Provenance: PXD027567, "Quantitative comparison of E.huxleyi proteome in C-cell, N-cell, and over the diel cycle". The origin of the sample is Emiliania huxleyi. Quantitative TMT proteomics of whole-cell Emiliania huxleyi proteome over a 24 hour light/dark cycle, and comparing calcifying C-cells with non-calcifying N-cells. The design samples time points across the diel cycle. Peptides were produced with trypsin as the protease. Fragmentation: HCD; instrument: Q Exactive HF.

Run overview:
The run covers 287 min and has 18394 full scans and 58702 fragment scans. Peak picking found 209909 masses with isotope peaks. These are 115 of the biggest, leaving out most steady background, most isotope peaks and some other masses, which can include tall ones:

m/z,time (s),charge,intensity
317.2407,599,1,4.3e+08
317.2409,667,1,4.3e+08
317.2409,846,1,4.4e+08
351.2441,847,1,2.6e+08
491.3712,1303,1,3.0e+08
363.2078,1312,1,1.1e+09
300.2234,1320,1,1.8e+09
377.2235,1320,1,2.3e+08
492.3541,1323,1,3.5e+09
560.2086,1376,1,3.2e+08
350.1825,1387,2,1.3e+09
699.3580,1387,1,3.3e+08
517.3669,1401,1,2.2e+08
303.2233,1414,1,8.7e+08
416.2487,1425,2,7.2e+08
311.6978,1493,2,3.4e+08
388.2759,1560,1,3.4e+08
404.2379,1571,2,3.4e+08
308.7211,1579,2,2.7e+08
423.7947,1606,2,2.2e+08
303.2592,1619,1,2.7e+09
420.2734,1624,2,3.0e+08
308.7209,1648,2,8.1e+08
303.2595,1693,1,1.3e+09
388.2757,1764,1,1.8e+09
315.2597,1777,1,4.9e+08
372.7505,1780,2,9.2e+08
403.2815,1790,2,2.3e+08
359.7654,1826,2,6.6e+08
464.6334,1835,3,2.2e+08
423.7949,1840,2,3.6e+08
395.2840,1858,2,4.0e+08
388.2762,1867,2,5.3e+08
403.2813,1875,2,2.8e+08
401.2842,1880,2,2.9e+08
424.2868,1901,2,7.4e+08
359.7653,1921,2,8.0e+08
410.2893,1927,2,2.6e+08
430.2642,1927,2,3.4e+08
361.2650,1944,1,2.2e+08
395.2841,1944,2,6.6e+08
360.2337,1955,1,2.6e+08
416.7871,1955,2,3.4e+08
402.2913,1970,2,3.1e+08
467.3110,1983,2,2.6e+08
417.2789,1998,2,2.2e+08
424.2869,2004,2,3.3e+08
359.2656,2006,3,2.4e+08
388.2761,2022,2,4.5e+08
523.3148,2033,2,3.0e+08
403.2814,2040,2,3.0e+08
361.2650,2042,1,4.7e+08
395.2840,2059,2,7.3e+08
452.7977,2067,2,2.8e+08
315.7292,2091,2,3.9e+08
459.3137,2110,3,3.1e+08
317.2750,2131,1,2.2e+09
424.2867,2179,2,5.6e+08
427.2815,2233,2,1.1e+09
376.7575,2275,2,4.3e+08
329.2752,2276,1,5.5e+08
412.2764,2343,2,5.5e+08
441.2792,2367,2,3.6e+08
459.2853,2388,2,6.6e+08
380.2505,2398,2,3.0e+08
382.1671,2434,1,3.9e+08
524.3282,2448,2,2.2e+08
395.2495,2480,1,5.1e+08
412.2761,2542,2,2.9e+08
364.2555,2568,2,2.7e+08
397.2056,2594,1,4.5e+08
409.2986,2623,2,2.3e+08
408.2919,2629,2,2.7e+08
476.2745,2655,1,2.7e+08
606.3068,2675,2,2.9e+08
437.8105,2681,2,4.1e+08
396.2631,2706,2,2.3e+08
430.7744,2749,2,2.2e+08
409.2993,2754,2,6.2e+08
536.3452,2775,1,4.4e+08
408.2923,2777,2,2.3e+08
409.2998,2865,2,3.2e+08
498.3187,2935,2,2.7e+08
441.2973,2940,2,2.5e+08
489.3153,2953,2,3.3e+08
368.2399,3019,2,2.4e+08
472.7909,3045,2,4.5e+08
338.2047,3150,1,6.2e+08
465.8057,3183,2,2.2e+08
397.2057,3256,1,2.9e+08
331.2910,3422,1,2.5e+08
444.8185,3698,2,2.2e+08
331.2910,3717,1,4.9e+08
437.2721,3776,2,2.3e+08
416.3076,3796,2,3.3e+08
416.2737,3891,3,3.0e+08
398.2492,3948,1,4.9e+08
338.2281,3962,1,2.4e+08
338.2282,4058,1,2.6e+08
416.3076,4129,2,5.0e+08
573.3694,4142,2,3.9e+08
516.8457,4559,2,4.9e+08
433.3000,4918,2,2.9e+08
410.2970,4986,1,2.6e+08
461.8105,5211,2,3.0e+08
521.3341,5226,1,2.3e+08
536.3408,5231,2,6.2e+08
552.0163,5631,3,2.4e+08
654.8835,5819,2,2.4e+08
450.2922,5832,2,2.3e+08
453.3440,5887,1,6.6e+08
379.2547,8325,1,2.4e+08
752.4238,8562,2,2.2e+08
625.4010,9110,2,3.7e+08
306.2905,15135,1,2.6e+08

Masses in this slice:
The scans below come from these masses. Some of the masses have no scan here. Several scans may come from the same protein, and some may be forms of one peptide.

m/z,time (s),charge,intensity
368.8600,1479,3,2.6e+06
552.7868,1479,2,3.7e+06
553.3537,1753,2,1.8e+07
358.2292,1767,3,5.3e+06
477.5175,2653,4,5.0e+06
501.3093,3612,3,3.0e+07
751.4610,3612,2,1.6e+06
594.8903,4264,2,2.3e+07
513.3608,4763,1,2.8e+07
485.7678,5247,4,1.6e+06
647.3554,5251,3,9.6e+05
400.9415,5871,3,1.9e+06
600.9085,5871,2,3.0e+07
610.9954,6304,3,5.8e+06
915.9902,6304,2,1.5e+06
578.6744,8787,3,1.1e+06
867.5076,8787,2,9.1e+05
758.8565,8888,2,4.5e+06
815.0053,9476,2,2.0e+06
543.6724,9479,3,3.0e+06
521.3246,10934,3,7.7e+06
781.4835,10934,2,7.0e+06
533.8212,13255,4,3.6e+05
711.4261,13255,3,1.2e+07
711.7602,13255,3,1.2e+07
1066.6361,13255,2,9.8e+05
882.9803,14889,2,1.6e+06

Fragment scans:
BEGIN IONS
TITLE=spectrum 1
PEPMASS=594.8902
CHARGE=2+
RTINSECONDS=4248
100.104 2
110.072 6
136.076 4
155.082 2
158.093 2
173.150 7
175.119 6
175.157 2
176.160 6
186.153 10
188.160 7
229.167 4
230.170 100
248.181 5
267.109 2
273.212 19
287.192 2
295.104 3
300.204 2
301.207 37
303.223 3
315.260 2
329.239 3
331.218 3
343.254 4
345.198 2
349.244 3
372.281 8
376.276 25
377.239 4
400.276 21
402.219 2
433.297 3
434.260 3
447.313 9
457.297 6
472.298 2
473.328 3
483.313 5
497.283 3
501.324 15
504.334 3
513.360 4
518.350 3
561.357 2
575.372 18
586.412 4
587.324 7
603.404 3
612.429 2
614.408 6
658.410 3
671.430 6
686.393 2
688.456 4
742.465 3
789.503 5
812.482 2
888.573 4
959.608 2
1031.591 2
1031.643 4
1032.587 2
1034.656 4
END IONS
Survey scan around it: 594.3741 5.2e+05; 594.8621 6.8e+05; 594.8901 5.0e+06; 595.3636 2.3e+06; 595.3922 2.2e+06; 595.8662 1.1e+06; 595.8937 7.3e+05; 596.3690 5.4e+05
Peptide matches:
1. [TMT6plex]-AVTIGAAK[TMT6plex] - 0.99
Fragment ions:
- intact tag, 230.17
- a1, 273.21
- b1, 301.21
- a2, 372.28
- y1, 376.28
- b2, 400.28
- y2, 447.31
- a3, 473.33
- b3-H2O, 483.31
- b3, 501.32
- y3, 518.35
- y4, 575.37
- a4, 586.41
- b4, 614.41
- b5, 671.43
- y5, 688.46
- b6, 742.47
- y6, 789.50
- y7, 888.57

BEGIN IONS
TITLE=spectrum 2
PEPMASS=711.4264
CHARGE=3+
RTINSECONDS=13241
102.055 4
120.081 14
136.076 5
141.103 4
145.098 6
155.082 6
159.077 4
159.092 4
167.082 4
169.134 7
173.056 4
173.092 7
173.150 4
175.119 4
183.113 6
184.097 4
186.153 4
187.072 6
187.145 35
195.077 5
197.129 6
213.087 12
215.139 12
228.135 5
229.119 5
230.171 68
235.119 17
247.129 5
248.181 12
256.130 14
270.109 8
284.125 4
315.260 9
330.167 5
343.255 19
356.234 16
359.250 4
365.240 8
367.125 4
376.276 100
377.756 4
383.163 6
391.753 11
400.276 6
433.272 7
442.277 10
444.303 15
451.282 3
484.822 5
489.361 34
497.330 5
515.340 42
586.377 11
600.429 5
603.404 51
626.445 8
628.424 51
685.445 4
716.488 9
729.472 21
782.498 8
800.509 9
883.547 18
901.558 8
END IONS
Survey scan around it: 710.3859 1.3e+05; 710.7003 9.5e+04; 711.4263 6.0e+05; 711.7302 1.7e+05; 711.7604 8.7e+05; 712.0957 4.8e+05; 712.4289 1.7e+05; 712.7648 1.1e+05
Peptide matches:
1. [TMT6plex]-LTALTATLDGETINLK[TMT6plex] - 0.99
Fragment ions:
- immonium E, 102.06
- internal TA-CO, 145.10
- internal TA-H2O, 155.08
- internal GE-CO, 159.08
- internal DG, 173.06
- internal TA, 173.09
- internal GE, 187.07
- internal LT-CO, 187.15
- internal LT-H2O, 197.13
- internal LT, 215.14
- internal IN, 228.14
- internal LD, 229.12
- intact tag, 230.17
- a1, 315.26
- internal TLD, 330.17
- b1, 343.26
- y1-NH3, 359.25
- y1, 376.28
- b2, 444.30
- y2, 489.36
- b3-H2O, 497.33
- b3, 515.34
- y3-NH3, 586.38
- a4, 600.43
- y3, 603.40
- b4, 628.42
- y4, 716.49
- b5, 729.47
- b6-H2O, 782.50
- b6, 800.51
- b7-H2O, 883.55
- b7, 901.56

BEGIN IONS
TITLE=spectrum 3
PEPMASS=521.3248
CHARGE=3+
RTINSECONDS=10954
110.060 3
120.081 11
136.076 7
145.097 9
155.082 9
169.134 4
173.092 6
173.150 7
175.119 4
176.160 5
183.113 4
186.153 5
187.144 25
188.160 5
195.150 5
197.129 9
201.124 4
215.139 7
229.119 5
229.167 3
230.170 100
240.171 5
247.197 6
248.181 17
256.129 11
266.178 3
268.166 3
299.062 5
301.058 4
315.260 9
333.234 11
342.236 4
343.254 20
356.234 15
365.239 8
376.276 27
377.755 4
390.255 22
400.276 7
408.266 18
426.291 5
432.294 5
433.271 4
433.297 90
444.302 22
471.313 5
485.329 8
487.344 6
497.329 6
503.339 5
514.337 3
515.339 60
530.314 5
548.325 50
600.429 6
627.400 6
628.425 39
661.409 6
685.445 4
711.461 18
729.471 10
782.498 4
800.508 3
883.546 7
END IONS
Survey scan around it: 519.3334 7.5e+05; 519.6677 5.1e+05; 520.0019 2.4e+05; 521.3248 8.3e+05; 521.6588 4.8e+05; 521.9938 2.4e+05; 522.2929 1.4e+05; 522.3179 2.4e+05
Peptide matches:
1. [TMT6plex]-LTALTATLDGK[TMT6plex] - 0.99
Fragment ions:
- internal TA-CO, 145.10
- internal TA-H2O, 155.08
- internal TA, 173.09
- internal LT-CO, 187.14
- internal LT-H2O, 197.13
- internal LD-CO, 201.12
- internal LT, 215.14
- internal LD, 229.12
- intact tag, 230.17
- a1, 315.26
- b1, 343.25
- y1, 376.28
- b2-H2O, 426.29
- y2, 433.30
- b2, 444.30
- a3, 487.34
- b3-H2O, 497.33
- b3, 515.34
- y3-H2O, 530.31
- y3, 548.33
- a4, 600.43
- b4, 628.43
- y4, 661.41
- b5-H2O, 711.46
- b5, 729.47
- b6-H2O, 782.50
- b6, 800.51
- b7-H2O, 883.55

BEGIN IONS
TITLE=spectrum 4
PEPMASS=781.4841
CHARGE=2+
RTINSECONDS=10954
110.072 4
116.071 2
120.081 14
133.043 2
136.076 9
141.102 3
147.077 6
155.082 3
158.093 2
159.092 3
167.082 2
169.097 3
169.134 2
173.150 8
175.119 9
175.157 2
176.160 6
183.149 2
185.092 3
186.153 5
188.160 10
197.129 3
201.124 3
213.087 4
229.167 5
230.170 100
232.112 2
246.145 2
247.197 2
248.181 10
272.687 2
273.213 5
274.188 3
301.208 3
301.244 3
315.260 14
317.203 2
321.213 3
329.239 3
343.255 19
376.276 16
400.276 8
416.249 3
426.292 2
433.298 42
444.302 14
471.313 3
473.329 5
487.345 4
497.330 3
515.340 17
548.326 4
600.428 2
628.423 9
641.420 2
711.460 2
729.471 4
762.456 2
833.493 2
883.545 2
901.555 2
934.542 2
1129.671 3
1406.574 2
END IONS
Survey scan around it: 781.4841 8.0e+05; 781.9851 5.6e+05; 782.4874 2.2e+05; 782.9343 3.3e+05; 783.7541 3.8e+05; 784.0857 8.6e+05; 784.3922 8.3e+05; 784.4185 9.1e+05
Same neutral mass as scan 3, at another charge and at about the same time. The peaks in common include scan 3's b1, b2, b3, b4, b5, y1, y2 and y3.
Peptide matches:
1. [TMT6plex]-LTALTATLDGK[TMT6plex] - 0.99
Fragment ions:
- intact tag, 230.17
- a1, 315.26
- b1, 343.26
- y1, 376.28
- b2-H2O, 426.29
- y2, 433.30
- b2, 444.30
- a3, 487.35
- b3-H2O, 497.33
- b3, 515.34
- y3, 548.33
- a4, 600.43
- b4, 628.42
- b5-H2O, 711.46
- b5, 729.47
- y5, 762.46
- y6, 833.49
- b7-H2O, 883.55
- b7, 901.56
- y7, 934.54
- b9, 1129.67

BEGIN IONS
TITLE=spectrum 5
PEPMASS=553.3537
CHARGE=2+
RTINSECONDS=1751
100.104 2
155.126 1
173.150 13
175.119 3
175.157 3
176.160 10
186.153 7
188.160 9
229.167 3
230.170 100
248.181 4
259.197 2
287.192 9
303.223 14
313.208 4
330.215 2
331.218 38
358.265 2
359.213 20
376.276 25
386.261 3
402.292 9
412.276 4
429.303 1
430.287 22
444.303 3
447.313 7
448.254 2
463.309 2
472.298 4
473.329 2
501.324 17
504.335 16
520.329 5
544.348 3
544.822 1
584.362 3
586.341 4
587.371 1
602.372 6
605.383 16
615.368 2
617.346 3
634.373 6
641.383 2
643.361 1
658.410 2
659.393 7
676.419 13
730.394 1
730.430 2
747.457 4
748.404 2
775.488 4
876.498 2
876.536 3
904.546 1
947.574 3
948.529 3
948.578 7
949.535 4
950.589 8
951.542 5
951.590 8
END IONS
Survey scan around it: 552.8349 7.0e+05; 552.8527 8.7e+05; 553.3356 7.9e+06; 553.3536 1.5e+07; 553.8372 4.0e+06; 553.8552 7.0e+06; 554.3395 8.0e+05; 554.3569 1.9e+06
Peptide matches:
1. [TMT6plex]-TVATGAK[TMT6plex] - 0.99
Fragment ions:
- intact tag, 230.17
- a1, 303.22
- b1, 331.22
- y1-H2O, 358.27
- y1, 376.28
- a2, 402.29
- b2-H2O, 412.28
- y2-H2O, 429.30
- b2, 430.29
- y2, 447.31
- a3, 473.33
- b3, 501.32
- y3, 504.34
- p-H2O^2, 544.35
- b4-H2O, 584.36
- y4-H2O, 587.37
- b4, 602.37
- y4, 605.38
- b5-H2O, 641.38
- y5-H2O, 658.41
- b5, 659.39
- y5, 676.42
- b6, 730.43
- y6, 775.49

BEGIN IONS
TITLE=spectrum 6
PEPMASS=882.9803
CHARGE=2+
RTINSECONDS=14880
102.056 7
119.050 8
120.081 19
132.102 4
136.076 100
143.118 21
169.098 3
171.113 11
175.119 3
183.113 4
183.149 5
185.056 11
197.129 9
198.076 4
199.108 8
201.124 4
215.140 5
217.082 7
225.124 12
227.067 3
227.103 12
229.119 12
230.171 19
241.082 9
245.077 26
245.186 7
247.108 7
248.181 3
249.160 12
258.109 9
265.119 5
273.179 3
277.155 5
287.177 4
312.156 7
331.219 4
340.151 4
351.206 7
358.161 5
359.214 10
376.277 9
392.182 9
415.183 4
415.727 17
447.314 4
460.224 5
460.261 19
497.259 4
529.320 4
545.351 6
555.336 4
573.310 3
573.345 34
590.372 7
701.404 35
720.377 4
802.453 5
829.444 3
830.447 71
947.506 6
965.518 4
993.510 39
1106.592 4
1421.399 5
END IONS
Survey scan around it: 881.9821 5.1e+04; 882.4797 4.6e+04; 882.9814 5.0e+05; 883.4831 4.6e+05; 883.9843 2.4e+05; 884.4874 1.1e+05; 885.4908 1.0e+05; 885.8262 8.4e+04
Peptide matches:
1. [TMT6plex]-ETLQEYIDELGLL - 0.99
Fragment ions:
- immonium E, 102.06
- y1, 132.10
- immonium Y, 136.08
- internal LG-CO, 143.12
- internal LG, 171.11
- internal TL-H2O, 197.13
- internal ID-CO, 201.12
- internal TL, 215.14
- internal DE-CO, 217.08
- internal DE-H2O, 227.07
- internal ID, 229.12
- intact tag, 230.17
- internal DE, 245.08
- y2, 245.19
- internal YI-CO, 249.16
- internal QE, 258.11
- internal YI, 277.16
- a1, 331.22
- internal IDE-H2O, 340.15
- internal IDE, 358.16
- b1, 359.21
- internal YID, 392.18
- internal DELG, 415.18
- b2, 460.26
- a3, 545.35
- b3-H2O, 555.34
- b3, 573.35
- b4, 701.40
- a5, 802.45
- b5, 830.45
- a6, 965.52
- b6, 993.51
- b7, 1106.59

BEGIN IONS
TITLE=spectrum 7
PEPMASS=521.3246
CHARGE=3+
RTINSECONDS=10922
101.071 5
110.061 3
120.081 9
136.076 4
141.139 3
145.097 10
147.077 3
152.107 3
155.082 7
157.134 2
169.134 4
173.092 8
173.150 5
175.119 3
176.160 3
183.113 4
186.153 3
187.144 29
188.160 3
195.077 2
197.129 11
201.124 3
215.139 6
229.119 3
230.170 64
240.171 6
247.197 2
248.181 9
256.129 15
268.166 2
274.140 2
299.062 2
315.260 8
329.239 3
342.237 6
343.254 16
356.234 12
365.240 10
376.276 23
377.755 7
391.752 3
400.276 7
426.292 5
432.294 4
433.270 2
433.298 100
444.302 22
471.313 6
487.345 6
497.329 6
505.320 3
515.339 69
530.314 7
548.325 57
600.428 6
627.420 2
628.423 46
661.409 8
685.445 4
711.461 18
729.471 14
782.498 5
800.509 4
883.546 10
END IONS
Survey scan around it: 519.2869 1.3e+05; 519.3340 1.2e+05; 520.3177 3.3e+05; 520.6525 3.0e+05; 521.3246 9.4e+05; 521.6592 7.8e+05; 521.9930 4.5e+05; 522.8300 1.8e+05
Same precursor as scan 3. The peaks in common include scan 3's b3, b4, b5, b6, y1, y2, y3 and y4.
Peptide matches:
1. [TMT6plex]-LTALTATLDGK[TMT6plex] - 0.99
Fragment ions:
- internal TA-CO, 145.10
- internal TA-H2O, 155.08
- internal TA, 173.09
- internal LT-CO, 187.14
- internal LT-H2O, 197.13
- internal LD-CO, 201.12
- internal LT, 215.14
- internal LD, 229.12
- intact tag, 230.17
- internal TAT-H2O, 256.13
- internal TAT, 274.14
- a1, 315.26
- b1, 343.25
- y1, 376.28
- b2-H2O, 426.29
- y2, 433.30
- b2, 444.30
- a3, 487.35
- b3-H2O, 497.33
- b3, 515.34
- y3-H2O, 530.31
- y3, 548.33
- a4, 600.43
- b4, 628.42
- y4, 661.41
- b5-H2O, 711.46
- b5, 729.47
- b6-H2O, 782.50
- b6, 800.51
- b7-H2O, 883.55

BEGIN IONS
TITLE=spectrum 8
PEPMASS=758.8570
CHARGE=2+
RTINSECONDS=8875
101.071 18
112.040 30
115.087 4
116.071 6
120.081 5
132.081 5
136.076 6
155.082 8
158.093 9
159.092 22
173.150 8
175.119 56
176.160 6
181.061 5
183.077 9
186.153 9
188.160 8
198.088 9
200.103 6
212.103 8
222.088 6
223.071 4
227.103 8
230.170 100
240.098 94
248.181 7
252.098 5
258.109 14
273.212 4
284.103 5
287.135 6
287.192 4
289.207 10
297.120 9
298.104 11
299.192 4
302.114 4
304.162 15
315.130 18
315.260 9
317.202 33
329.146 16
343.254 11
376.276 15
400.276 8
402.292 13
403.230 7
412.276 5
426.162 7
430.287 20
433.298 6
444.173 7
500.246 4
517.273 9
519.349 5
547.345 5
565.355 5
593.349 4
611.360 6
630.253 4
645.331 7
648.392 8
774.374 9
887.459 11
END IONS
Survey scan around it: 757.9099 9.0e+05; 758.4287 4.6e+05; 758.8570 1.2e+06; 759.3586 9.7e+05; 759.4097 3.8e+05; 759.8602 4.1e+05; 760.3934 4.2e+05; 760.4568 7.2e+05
Peptide matches:
1. [Acetyl]-SQADWLEQNVER - 0.99
Fragment ions:
- immonium Q, 101.07
- y1-NH3, 158.09
- immonium W, 159.09
- y1, 175.12
- b2-H2O, 240.10
- b2, 258.11
- y2-NH3, 287.14
- y2, 304.16
- internal QAD, 315.13
- b3, 329.15
- y3, 403.23
- b4-H2O, 426.16
- b4, 444.17
- y4-NH3, 500.25
- y4, 517.27
- b5, 630.25
- y5, 645.33
- y6, 774.37
- y7, 887.46

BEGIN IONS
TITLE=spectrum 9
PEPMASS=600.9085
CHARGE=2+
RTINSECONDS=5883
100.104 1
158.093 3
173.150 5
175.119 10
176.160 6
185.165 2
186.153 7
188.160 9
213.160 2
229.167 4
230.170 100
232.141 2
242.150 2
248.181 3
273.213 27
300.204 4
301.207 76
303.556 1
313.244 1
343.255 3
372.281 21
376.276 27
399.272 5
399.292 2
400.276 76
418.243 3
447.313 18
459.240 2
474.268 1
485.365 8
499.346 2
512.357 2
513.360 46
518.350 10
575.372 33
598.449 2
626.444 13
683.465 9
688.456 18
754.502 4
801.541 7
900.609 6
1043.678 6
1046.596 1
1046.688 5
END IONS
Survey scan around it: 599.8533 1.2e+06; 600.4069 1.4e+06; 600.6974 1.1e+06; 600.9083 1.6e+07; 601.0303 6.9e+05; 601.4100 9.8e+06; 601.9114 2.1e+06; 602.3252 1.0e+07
Peptide matches:
1. [TMT6plex]-AVIIGAAK[TMT6plex] - 0.99
Fragment ions:
- internal VI-CO, 185.17
- internal VI, 213.16
- intact tag, 230.17
- internal IGA, 242.15
- a1, 273.21
- b1, 301.21
- a2, 372.28
- y1, 376.28
- b2, 400.28
- y2, 447.31
- a3, 485.37
- b3, 513.36
- y3, 518.35
- y4, 575.37
- a4, 598.45
- b4, 626.44
- b5, 683.47
- y5, 688.46
- b6, 754.50
- y6, 801.54
- y7, 900.61

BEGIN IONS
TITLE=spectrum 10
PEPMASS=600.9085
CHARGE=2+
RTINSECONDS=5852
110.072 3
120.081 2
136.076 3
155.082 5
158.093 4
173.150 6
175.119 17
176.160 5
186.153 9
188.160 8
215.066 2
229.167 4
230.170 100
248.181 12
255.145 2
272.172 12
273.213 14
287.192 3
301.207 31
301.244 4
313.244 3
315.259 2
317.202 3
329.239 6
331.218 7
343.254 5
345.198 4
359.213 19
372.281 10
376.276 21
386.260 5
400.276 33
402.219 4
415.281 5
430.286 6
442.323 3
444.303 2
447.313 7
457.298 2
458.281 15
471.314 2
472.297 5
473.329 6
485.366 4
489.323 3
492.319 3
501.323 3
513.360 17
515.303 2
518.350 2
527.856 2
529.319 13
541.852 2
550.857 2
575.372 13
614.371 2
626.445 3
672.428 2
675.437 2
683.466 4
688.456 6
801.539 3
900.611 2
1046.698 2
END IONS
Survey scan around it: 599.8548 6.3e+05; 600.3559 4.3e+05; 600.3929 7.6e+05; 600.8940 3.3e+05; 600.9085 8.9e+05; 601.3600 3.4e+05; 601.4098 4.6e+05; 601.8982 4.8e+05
Same precursor as scan 9. Shared peaks include that scan's b5, y1, y2, y3, y4, y5, y6 and y7.
Peptide matches:
1. [TMT6plex]-AVIIGAAK[TMT6plex] - 0.99
Fragment ions:
- intact tag, 230.17
- a1, 273.21
- b1, 301.21
- a2, 372.28
- y1, 376.28
- b2, 400.28
- y2-NH3, 430.29
- y2, 447.31
- a3, 485.37
- y3-NH3, 501.32
- b3, 513.36
- y3, 518.35
- y4, 575.37
- b4, 626.45
- b5, 683.47
- y5, 688.46
- y6, 801.54
- y7, 900.61

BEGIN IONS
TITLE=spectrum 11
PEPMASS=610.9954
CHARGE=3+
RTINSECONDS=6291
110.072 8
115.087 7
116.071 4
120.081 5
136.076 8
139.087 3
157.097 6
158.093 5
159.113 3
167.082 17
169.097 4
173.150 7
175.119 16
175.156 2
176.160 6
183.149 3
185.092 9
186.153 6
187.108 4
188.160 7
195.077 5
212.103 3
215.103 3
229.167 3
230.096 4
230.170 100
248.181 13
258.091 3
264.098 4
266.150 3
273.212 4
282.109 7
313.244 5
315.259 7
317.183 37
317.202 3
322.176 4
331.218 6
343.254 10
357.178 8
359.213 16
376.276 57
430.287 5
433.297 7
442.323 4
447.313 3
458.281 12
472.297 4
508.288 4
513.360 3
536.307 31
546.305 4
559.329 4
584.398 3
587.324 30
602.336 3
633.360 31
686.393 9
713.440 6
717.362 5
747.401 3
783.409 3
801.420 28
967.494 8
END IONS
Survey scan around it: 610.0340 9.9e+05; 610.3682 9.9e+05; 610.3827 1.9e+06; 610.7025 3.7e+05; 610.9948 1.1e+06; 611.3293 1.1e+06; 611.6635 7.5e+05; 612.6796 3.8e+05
Peptide matches:
1. [TMT6plex]-EVEVDPSVNPC[Carbamidomethyl]K[TMT6plex] - 0.99
Fragment ions:
- internal PS-CO, 157.10
- internal SV-CO, 159.11
- internal PS-H2O, 167.08
- internal SV-H2O, 169.10
- internal PS, 185.09
- internal SV, 187.11
- internal NP, 212.10
- internal VD, 215.10
- internal PC[Carbamidomethyl]-CO, 230.10
- intact tag, 230.17
- internal PC[Carbamidomethyl], 258.09
- y3^2, 317.18
- a1, 331.22
- b1, 359.21
- y1, 376.28
- a2, 430.29
- b2, 458.28
- y2, 536.31
- a3, 559.33
- b3, 587.32
- y3, 633.36
- b4, 686.39
- y4, 747.40
- b5-H2O, 783.41
- b5, 801.42
- b7-H2O, 967.49

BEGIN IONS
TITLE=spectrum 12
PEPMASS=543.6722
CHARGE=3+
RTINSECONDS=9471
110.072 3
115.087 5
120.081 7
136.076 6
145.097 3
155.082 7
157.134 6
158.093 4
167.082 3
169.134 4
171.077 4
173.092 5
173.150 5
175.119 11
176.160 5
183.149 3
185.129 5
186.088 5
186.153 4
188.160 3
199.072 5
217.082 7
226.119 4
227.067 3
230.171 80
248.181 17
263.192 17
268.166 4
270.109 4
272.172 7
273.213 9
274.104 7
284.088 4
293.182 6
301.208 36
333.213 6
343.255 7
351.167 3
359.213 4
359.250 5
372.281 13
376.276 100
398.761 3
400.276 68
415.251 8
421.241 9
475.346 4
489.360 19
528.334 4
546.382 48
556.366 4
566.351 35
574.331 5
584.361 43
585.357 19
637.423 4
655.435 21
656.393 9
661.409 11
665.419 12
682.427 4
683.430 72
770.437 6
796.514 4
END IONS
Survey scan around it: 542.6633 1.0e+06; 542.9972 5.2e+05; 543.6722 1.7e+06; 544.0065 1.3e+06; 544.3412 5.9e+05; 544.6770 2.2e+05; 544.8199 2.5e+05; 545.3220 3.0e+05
Peptide matches:
1. [TMT6plex]-AVPSVIATDGLK[TMT6plex] - 0.99
Fragment ions:
- internal AT-CO, 145.10
- internal AT-H2O, 155.08
- internal IA-CO, 157.13
- internal AT, 173.09
- internal IA, 185.13
- internal TD-H2O, 199.07
- internal TD, 217.08
- intact tag, 230.17
- a1, 273.21
- internal TDG, 274.10
- b1, 301.21
- y1-NH3, 359.25
- a2, 372.28
- y1, 376.28
- b2, 400.28
- y2, 489.36
- y3, 546.38
- a4, 556.37
- b4-H2O, 566.35
- b4, 584.36
- a5, 655.44
- y11-NH3^2, 656.39
- y4, 661.41
- b5-H2O, 665.42
- b5, 683.43
- b6, 796.51

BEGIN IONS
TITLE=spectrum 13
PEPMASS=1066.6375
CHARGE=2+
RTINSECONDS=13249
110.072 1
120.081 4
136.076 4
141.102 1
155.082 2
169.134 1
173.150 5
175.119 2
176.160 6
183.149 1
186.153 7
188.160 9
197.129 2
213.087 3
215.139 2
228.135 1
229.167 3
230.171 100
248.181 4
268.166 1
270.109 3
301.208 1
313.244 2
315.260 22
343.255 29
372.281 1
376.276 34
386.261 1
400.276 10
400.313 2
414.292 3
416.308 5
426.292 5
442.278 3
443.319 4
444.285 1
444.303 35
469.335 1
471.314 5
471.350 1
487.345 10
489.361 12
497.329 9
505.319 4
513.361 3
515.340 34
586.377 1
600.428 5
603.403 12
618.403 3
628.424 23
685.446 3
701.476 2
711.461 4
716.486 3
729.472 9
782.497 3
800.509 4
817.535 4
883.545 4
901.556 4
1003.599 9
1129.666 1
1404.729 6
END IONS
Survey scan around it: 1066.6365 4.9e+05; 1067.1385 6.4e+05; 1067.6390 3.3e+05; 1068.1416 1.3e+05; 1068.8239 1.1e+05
The same neutral mass as scan 2, in a different charge state and at about the same time. Recurring here: that scan's b4, b5, b6, b7, y1, y2, y3 and y4.
Peptide matches:
1. [TMT6plex]-LTALTATLDGETINLK[TMT6plex] - 0.99
Fragment ions:
- internal LT-H2O, 197.13
- internal LT, 215.14
- internal IN, 228.14
- intact tag, 230.17
- a1, 315.26
- b1, 343.26
- y1, 376.28
- a2, 416.31
- b2-H2O, 426.29
- b2, 444.30
- y2-H2O, 471.35
- a3, 487.35
- y2, 489.36
- b3-H2O, 497.33
- b3, 515.34
- y3-NH3, 586.38
- a4, 600.43
- y3, 603.40
- b4, 628.42
- a5, 701.48
- b5-H2O, 711.46
- y4, 716.49
- b5, 729.47
- b6-H2O, 782.50
- b6, 800.51
- y5, 817.54
- b7-H2O, 883.55
- b7, 901.56
- y7, 1003.60
- b9, 1129.67

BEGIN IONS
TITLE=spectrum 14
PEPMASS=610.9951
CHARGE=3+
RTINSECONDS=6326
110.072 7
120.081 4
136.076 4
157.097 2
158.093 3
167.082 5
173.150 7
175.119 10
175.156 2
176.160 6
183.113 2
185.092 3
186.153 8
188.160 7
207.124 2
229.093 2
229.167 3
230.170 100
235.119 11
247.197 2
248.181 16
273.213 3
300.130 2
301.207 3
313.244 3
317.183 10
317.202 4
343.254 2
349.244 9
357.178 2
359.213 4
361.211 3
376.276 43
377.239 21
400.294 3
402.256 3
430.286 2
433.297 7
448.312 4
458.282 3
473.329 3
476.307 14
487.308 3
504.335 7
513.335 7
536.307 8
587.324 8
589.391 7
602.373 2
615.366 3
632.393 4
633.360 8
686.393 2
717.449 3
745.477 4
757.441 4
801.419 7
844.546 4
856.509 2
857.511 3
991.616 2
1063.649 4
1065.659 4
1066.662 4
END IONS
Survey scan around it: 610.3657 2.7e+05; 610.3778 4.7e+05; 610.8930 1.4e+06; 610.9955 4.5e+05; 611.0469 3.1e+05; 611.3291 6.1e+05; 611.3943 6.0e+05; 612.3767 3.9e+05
Same precursor as scan 11. Recurring here: that scan's b2, b3, b4, b5, y1, y2, y3 and y3^2.
Peptide matches:
1. [TMT6plex]-EVEVDPSVNPC[Carbamidomethyl]K[TMT6plex] - 0.99
Fragment ions:
- intact tag, 230.17
- y3^2, 317.18
- b1, 359.21
- y1, 376.28
- a2, 430.29
- b2, 458.28
- y2, 536.31
- b3, 587.32
- y3, 633.36
- b4, 686.39
- b5, 801.42

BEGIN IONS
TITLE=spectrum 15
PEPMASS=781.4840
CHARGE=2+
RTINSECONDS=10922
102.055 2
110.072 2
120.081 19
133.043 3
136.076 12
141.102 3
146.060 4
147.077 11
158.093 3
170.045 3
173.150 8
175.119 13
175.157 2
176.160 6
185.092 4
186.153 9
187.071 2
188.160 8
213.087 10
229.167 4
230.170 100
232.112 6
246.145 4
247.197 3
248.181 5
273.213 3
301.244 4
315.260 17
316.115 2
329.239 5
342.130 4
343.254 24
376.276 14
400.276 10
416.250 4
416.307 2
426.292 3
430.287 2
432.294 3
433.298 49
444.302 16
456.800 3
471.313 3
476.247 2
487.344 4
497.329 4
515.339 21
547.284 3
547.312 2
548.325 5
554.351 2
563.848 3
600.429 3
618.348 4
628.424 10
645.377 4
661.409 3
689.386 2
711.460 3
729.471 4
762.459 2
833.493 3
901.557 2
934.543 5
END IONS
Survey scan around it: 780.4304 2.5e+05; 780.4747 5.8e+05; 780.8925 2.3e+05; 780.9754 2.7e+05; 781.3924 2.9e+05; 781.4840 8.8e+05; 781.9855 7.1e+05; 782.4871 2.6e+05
The same precursor as scan 4. Shared peaks include that scan's b5, b7, y1, y2, y3, y5, y6 and y7.
Peptide matches:
1. [TMT6plex]-LTALTATLDGK[TMT6plex] - 0.99
Fragment ions:
- intact tag, 230.17
- a1, 315.26
- b1, 343.25
- y1, 376.28
- a2, 416.31
- b2-H2O, 426.29
- y2, 433.30
- b2, 444.30
- a3, 487.34
- b3-H2O, 497.33
- b3, 515.34
- y3, 548.33
- a4, 600.43
- b4, 628.42
- y4, 661.41
- b5-H2O, 711.46
- b5, 729.47
- y5, 762.46
- y6, 833.49
- b7, 901.56
- y7, 934.54

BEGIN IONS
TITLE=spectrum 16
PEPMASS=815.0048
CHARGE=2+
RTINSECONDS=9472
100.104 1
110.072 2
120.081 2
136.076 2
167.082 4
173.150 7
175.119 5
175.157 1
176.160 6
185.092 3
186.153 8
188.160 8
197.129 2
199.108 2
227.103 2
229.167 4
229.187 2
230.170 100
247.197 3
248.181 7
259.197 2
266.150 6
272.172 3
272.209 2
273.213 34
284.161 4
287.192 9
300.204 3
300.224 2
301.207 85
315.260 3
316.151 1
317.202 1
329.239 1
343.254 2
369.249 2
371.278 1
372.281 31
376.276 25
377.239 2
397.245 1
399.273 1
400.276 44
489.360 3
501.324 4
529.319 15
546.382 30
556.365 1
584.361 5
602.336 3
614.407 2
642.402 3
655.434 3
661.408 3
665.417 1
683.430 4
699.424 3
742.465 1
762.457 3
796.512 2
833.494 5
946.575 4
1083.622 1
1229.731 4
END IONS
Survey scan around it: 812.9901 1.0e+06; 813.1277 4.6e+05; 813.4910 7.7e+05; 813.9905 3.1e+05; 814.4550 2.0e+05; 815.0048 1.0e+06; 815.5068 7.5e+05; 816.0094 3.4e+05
Same neutral mass as scan 12, in a different charge state and at about the same time. Recurring here: that scan's b2, b4, b5, b6, y1, y2, y3 and y4.
Peptide matches:
1. [TMT6plex]-AVPSVIATDGLK[TMT6plex] - 0.99
Fragment ions:
- internal PS-H2O, 167.08
- internal PS, 185.09
- internal VP, 197.13
- intact tag, 230.17
- internal VPS-H2O, 266.15
- a1, 273.21
- internal VPS, 284.16
- b1, 301.21
- a2, 372.28
- y1, 376.28
- internal PSVI, 397.25
- b2, 400.28
- y2, 489.36
- y3, 546.38
- a4, 556.37
- b4, 584.36
- a5, 655.43
- y4, 661.41
- b5-H2O, 665.42
- b5, 683.43
- y5, 762.46
- b6, 796.51
- y6, 833.49
- y7, 946.58
- b9, 1083.62
- y10, 1229.73

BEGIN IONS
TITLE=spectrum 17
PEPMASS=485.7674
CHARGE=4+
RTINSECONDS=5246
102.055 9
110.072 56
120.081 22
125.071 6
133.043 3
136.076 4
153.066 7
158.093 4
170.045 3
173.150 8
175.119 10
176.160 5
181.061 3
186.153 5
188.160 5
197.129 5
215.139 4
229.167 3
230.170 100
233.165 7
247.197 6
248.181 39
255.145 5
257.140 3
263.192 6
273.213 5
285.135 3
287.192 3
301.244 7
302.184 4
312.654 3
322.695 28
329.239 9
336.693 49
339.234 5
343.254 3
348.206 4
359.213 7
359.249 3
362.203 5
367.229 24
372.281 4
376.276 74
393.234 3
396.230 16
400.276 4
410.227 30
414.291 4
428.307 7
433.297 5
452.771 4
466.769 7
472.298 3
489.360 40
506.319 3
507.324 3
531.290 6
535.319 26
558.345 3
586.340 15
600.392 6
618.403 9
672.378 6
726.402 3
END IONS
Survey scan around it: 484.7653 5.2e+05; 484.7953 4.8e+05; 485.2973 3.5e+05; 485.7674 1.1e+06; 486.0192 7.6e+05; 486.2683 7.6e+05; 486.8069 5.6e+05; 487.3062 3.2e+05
Peptide matches:
1. [TMT6plex]-HPAHFLEC[Carbamidomethyl]TELK[TMT6plex] - 0.99
Fragment ions:
- immonium E, 102.06
- immonium H, 110.07
- immonium F, 120.08
- immonium C(cam), 133.04
- intact tag, 230.17
- internal HF-CO, 257.14
- internal HF, 285.14
- b4^2, 336.69
- a1, 339.23
- y1-NH3, 359.25
- b1, 367.23
- y1, 376.28
- b5^2, 410.23
- b6^2, 466.77
- y2, 489.36
- a3, 507.32
- b7^2, 531.29
- b3, 535.32
- y3-H2O, 600.39
- y3, 618.40
- b4, 672.38

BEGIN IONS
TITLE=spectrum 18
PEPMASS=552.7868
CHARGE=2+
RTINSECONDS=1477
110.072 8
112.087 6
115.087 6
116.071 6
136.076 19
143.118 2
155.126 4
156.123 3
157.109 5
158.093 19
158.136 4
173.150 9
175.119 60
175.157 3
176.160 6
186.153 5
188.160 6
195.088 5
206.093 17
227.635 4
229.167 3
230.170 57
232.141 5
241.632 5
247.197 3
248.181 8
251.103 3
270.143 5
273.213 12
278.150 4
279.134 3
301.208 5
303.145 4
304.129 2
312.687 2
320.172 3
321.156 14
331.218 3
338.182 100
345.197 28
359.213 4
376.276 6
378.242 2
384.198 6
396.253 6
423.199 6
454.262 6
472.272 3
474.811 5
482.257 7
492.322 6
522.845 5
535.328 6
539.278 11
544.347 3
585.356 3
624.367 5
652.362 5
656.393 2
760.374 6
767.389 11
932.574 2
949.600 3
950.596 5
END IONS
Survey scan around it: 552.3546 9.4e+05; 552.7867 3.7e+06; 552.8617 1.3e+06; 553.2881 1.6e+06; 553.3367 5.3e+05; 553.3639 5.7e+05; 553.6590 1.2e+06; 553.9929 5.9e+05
Peptide matches:
1. [TMT6plex]-DHGLDYR - 0.98
Fragment ions:
- immonium H, 110.07
- immonium R-NH3, 112.09
- immonium Y, 136.08
- y1-H2O, 157.11
- y1-NH3, 158.09
- y1, 175.12
- internal HG, 195.09
- intact tag, 230.17
- y2-H2O, 320.17
- y2-NH3, 321.16
- y2, 338.18
- b1, 345.20
- b5^2, 384.20
- internal HGLD, 423.20
- a2, 454.26
- b2, 482.26
- b3, 539.28
- a4, 624.37
- b4, 652.36
- y6, 760.37
- b5, 767.39

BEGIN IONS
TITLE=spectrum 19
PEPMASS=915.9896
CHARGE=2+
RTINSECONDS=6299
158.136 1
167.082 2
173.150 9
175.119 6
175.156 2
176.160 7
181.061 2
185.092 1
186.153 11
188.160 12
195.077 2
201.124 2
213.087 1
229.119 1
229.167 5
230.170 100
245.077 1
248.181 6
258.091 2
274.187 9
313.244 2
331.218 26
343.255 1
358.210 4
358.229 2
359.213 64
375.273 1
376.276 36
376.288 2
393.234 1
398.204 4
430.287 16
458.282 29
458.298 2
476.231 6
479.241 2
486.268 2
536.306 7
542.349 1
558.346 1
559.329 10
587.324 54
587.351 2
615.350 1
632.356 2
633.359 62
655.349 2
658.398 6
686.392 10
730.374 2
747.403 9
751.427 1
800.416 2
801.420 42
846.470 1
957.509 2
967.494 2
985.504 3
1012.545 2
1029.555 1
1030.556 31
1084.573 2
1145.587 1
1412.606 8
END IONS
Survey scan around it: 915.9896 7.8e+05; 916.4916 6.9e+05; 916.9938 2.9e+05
Same neutral mass as scan 11, in a different charge state and at about the same time. The peaks in common include that scan's b2, b3, b4, b5, y1, y2, y3 and y4.
Peptide matches:
1. [TMT6plex]-EVEVDPSVNPC[Carbamidomethyl]K[TMT6plex] - 0.99
Fragment ions:
- internal PS-H2O, 167.08
- internal PS, 185.09
- internal VE-CO, 201.12
- internal DP, 213.09
- internal VE, 229.12
- intact tag, 230.17
- internal PC[Carbamidomethyl], 258.09
- a1, 331.22
- b1, 359.21
- y1, 376.28
- internal PSVN, 398.20
- a2, 430.29
- b2, 458.28
- y2, 536.31
- a3, 559.33
- b3, 587.32
- y3-H2O, 615.35
- y3, 633.36
- a4, 658.40
- b4, 686.39
- y4-NH3, 730.37
- y4, 747.40
- b5, 801.42
- y5, 846.47
- a7, 957.51
- b7-H2O, 967.49
- b7, 985.50
- y7-H2O, 1012.55
- y7, 1030.56
- b8, 1084.57
- y8, 1145.59

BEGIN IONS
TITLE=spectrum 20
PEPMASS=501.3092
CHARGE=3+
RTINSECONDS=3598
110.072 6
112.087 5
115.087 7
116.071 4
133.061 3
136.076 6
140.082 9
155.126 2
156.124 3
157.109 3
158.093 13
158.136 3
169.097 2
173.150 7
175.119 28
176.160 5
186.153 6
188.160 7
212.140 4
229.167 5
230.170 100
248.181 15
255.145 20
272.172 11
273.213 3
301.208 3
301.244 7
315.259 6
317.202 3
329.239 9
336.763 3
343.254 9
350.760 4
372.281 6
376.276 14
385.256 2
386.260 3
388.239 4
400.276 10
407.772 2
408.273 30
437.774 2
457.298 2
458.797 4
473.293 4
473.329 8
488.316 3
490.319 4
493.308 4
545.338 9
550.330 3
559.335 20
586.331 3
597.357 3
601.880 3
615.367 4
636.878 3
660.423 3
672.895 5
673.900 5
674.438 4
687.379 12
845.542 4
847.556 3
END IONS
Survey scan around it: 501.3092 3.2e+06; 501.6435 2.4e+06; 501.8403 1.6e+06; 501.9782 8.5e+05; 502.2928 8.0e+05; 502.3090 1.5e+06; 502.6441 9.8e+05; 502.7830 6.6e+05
Peptide matches:
1. [TMT6plex]-LK[TMT6plex]DTSNLPR - 0.99
Fragment ions:
- immonium R-NH3, 112.09
- y1-H2O, 157.11
- y1-NH3, 158.09
- y1, 175.12
- intact tag, 230.17
- y2-NH3, 255.15
- y2, 272.17
- a1, 315.26
- b1, 343.25
- b2^2, 350.76
- y3, 385.26
- b3^2, 408.27
- b4^2, 458.80
- b5-H2O^2, 493.31
- b6-H2O^2, 550.33
- b6^2, 559.34
- y5, 586.33
- y6, 687.38

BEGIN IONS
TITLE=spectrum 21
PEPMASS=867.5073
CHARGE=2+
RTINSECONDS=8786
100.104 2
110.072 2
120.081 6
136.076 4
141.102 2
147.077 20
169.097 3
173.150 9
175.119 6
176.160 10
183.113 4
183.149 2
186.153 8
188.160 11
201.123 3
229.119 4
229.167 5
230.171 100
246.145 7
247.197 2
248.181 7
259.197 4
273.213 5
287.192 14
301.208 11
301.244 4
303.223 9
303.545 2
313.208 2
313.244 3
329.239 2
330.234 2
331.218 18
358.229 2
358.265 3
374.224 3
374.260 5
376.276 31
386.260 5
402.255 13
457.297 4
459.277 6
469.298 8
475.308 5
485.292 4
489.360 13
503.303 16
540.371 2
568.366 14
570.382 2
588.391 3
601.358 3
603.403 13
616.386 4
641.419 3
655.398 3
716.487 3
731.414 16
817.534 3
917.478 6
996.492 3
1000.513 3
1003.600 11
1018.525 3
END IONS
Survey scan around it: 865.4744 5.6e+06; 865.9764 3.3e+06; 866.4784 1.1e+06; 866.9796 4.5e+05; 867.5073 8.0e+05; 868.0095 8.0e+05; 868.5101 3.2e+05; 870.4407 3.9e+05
Compared with scan 2, this peptide measures about 398.26 Da lighter. Recurring here: scan 2's y1, y2, y3 and y4. Moved by the same mass: scan 2's b5 to 331.22 (b1 here), b6 to 402.26 (b2 here), b7 to 503.30 (b3 here).
Peptide matches:
1. [TMT6plex]-TATLDGETINLK[TMT6plex] - 0.99
Fragment ions:
- intact tag, 230.17
- a1, 303.22
- b1, 331.22
- y1-H2O, 358.27
- a2, 374.26
- y1, 376.28
- b2, 402.26
- a3, 475.31
- b3-H2O, 485.29
- y2, 489.36
- b3, 503.30
- a4, 588.39
- y3, 603.40
- b4, 616.39
- y4, 716.49
- b5, 731.41
- y5, 817.53
- b7, 917.48
- b8-H2O, 1000.51
- y7, 1003.60
- b8, 1018.53

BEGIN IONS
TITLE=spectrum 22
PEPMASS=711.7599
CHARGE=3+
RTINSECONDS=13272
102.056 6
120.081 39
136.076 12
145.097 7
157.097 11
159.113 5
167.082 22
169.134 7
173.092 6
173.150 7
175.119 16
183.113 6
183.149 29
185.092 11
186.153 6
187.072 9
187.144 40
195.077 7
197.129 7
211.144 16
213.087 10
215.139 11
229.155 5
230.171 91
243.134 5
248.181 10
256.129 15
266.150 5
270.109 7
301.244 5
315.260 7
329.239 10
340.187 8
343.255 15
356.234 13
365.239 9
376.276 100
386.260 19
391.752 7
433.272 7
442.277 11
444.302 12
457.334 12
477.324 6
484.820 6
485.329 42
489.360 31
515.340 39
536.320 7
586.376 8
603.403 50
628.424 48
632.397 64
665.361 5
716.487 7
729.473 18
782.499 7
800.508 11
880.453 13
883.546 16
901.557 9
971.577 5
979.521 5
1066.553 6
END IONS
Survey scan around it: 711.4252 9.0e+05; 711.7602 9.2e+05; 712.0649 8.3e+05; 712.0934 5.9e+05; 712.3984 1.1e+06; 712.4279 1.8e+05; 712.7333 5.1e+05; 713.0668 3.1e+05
Peptide matches:
1. [TMT6plex]-LTALTATLDGETINLK[TMT6plex] via the M+1 peak - 0.99
Fragment ions:
- immonium E, 102.06
- intact tag, 230.17
- a1, 315.26
- b1, 343.26
- y1, 376.28
- b2, 444.30
- y2, 489.36
- b3, 515.34
- y3-NH3, 586.38
- y3, 603.40
- b4, 628.42
- y4, 716.49
- b5, 729.47
- b6-H2O, 782.50
- b6, 800.51
- b7-H2O, 883.55
- b7, 901.56

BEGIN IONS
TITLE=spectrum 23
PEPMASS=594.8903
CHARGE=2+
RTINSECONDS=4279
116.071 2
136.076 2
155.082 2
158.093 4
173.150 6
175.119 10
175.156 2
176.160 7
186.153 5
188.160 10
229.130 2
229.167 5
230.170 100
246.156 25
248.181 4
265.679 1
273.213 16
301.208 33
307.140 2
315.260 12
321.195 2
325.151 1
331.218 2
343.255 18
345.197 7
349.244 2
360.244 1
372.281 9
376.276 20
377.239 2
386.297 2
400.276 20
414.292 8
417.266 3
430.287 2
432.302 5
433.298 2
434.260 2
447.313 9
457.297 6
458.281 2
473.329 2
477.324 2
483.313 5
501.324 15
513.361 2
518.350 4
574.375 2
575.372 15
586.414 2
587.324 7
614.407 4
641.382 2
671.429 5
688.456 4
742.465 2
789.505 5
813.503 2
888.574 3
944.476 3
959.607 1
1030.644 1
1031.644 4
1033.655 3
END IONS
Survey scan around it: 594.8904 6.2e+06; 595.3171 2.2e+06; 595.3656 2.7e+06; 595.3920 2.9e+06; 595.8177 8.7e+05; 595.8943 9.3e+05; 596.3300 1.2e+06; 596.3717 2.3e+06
Same precursor as scan 1. Recurring here: that scan's b6, y1, y2, y3, y4, y5, y6 and y7.
Peptide matches:
1. [TMT6plex]-AVTIGAAK[TMT6plex] - 0.99
Fragment ions:
- intact tag, 230.17
- a1, 273.21
- b1, 301.21
- a2, 372.28
- y1, 376.28
- b2, 400.28
- y2-NH3, 430.29
- y2, 447.31
- a3, 473.33
- b3-H2O, 483.31
- b3, 501.32
- y3, 518.35
- y4, 575.37
- a4, 586.41
- b4, 614.41
- b5, 671.43
- y5, 688.46
- b6, 742.47
- y6, 789.51
- b7, 813.50
- y7, 888.57

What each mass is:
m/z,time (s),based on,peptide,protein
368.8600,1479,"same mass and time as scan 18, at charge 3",[TMT6plex]-DHGLDYR,Delta-carbonic anhydrase (Q0ZB86)
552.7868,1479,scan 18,[TMT6plex]-DHGLDYR,Delta-carbonic anhydrase (Q0ZB86)
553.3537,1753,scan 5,[TMT6plex]-TVATGAK[TMT6plex],a variant or close relative of Delta-carbonic anhydrase (Q0ZB86)
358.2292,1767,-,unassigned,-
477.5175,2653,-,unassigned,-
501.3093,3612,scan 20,[TMT6plex]-LK[TMT6plex]DTSNLPR,Delta-carbonic anhydrase (Q0ZB86)
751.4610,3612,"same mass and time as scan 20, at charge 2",[TMT6plex]-LK[TMT6plex]DTSNLPR,Delta-carbonic anhydrase (Q0ZB86)
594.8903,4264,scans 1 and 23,[TMT6plex]-AVTIGAAK[TMT6plex],Delta-carbonic anhydrase (Q0ZB86)
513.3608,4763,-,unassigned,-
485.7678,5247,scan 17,[TMT6plex]-HPAHFLEC[Carbamidomethyl]TELK[TMT6plex],Delta-carbonic anhydrase (Q0ZB86)
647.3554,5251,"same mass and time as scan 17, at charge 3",[TMT6plex]-HPAHFLEC[Carbamidomethyl]TELK[TMT6plex],Delta-carbonic anhydrase (Q0ZB86)
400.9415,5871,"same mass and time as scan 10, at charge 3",[TMT6plex]-AVIIGAAK[TMT6plex],a variant or close relative of Delta-carbonic anhydrase (Q0ZB86)
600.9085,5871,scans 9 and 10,[TMT6plex]-AVIIGAAK[TMT6plex],a variant or close relative of Delta-carbonic anhydrase (Q0ZB86)
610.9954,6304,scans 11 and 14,[TMT6plex]-EVEVDPSVNPC[Carbamidomethyl]K[TMT6plex],Delta-carbonic anhydrase (Q0ZB86)
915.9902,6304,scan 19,[TMT6plex]-EVEVDPSVNPC[Carbamidomethyl]K[TMT6plex],Delta-carbonic anhydrase (Q0ZB86)
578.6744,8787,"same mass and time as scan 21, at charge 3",[TMT6plex]-TATLDGETINLK[TMT6plex],a variant or close relative of Delta-carbonic anhydrase (Q0ZB86)
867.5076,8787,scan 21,[TMT6plex]-TATLDGETINLK[TMT6plex],a variant or close relative of Delta-carbonic anhydrase (Q0ZB86)
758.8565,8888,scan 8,[Acetyl]-SQADWLEQNVER,a variant or close relative of Delta-carbonic anhydrase (Q0ZB86)
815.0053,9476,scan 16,[TMT6plex]-AVPSVIATDGLK[TMT6plex],Delta-carbonic anhydrase (Q0ZB86)
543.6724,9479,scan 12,[TMT6plex]-AVPSVIATDGLK[TMT6plex],Delta-carbonic anhydrase (Q0ZB86)
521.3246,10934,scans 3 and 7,[TMT6plex]-LTALTATLDGK[TMT6plex],Delta-carbonic anhydrase (Q0ZB86)
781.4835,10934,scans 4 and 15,[TMT6plex]-LTALTATLDGK[TMT6plex],Delta-carbonic anhydrase (Q0ZB86)
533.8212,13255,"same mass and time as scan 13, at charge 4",[TMT6plex]-LTALTATLDGETINLK[TMT6plex],a variant or close relative of Delta-carbonic anhydrase (Q0ZB86)
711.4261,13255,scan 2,[TMT6plex]-LTALTATLDGETINLK[TMT6plex],a variant or close relative of Delta-carbonic anhydrase (Q0ZB86)
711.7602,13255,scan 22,[TMT6plex]-LTALTATLDGETINLK[TMT6plex] via the M+1 peak,a variant or close relative of Delta-carbonic anhydrase (Q0ZB86)
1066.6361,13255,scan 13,[TMT6plex]-LTALTATLDGETINLK[TMT6plex],a variant or close relative of Delta-carbonic anhydrase (Q0ZB86)
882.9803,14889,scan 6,[TMT6plex]-ETLQEYIDELGLL,Delta-carbonic anhydrase (Q0ZB86)

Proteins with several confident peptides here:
- Scans 1, 2, 3, 4, 5, 6, 7, 8, 9, 10, 11, 12, 13, 14, 15, 16, 17, 18, 19, 20, 21, 22 and 23: 13 peptides of Delta-carbonic anhydrase (Q0ZB86) or of its close relatives.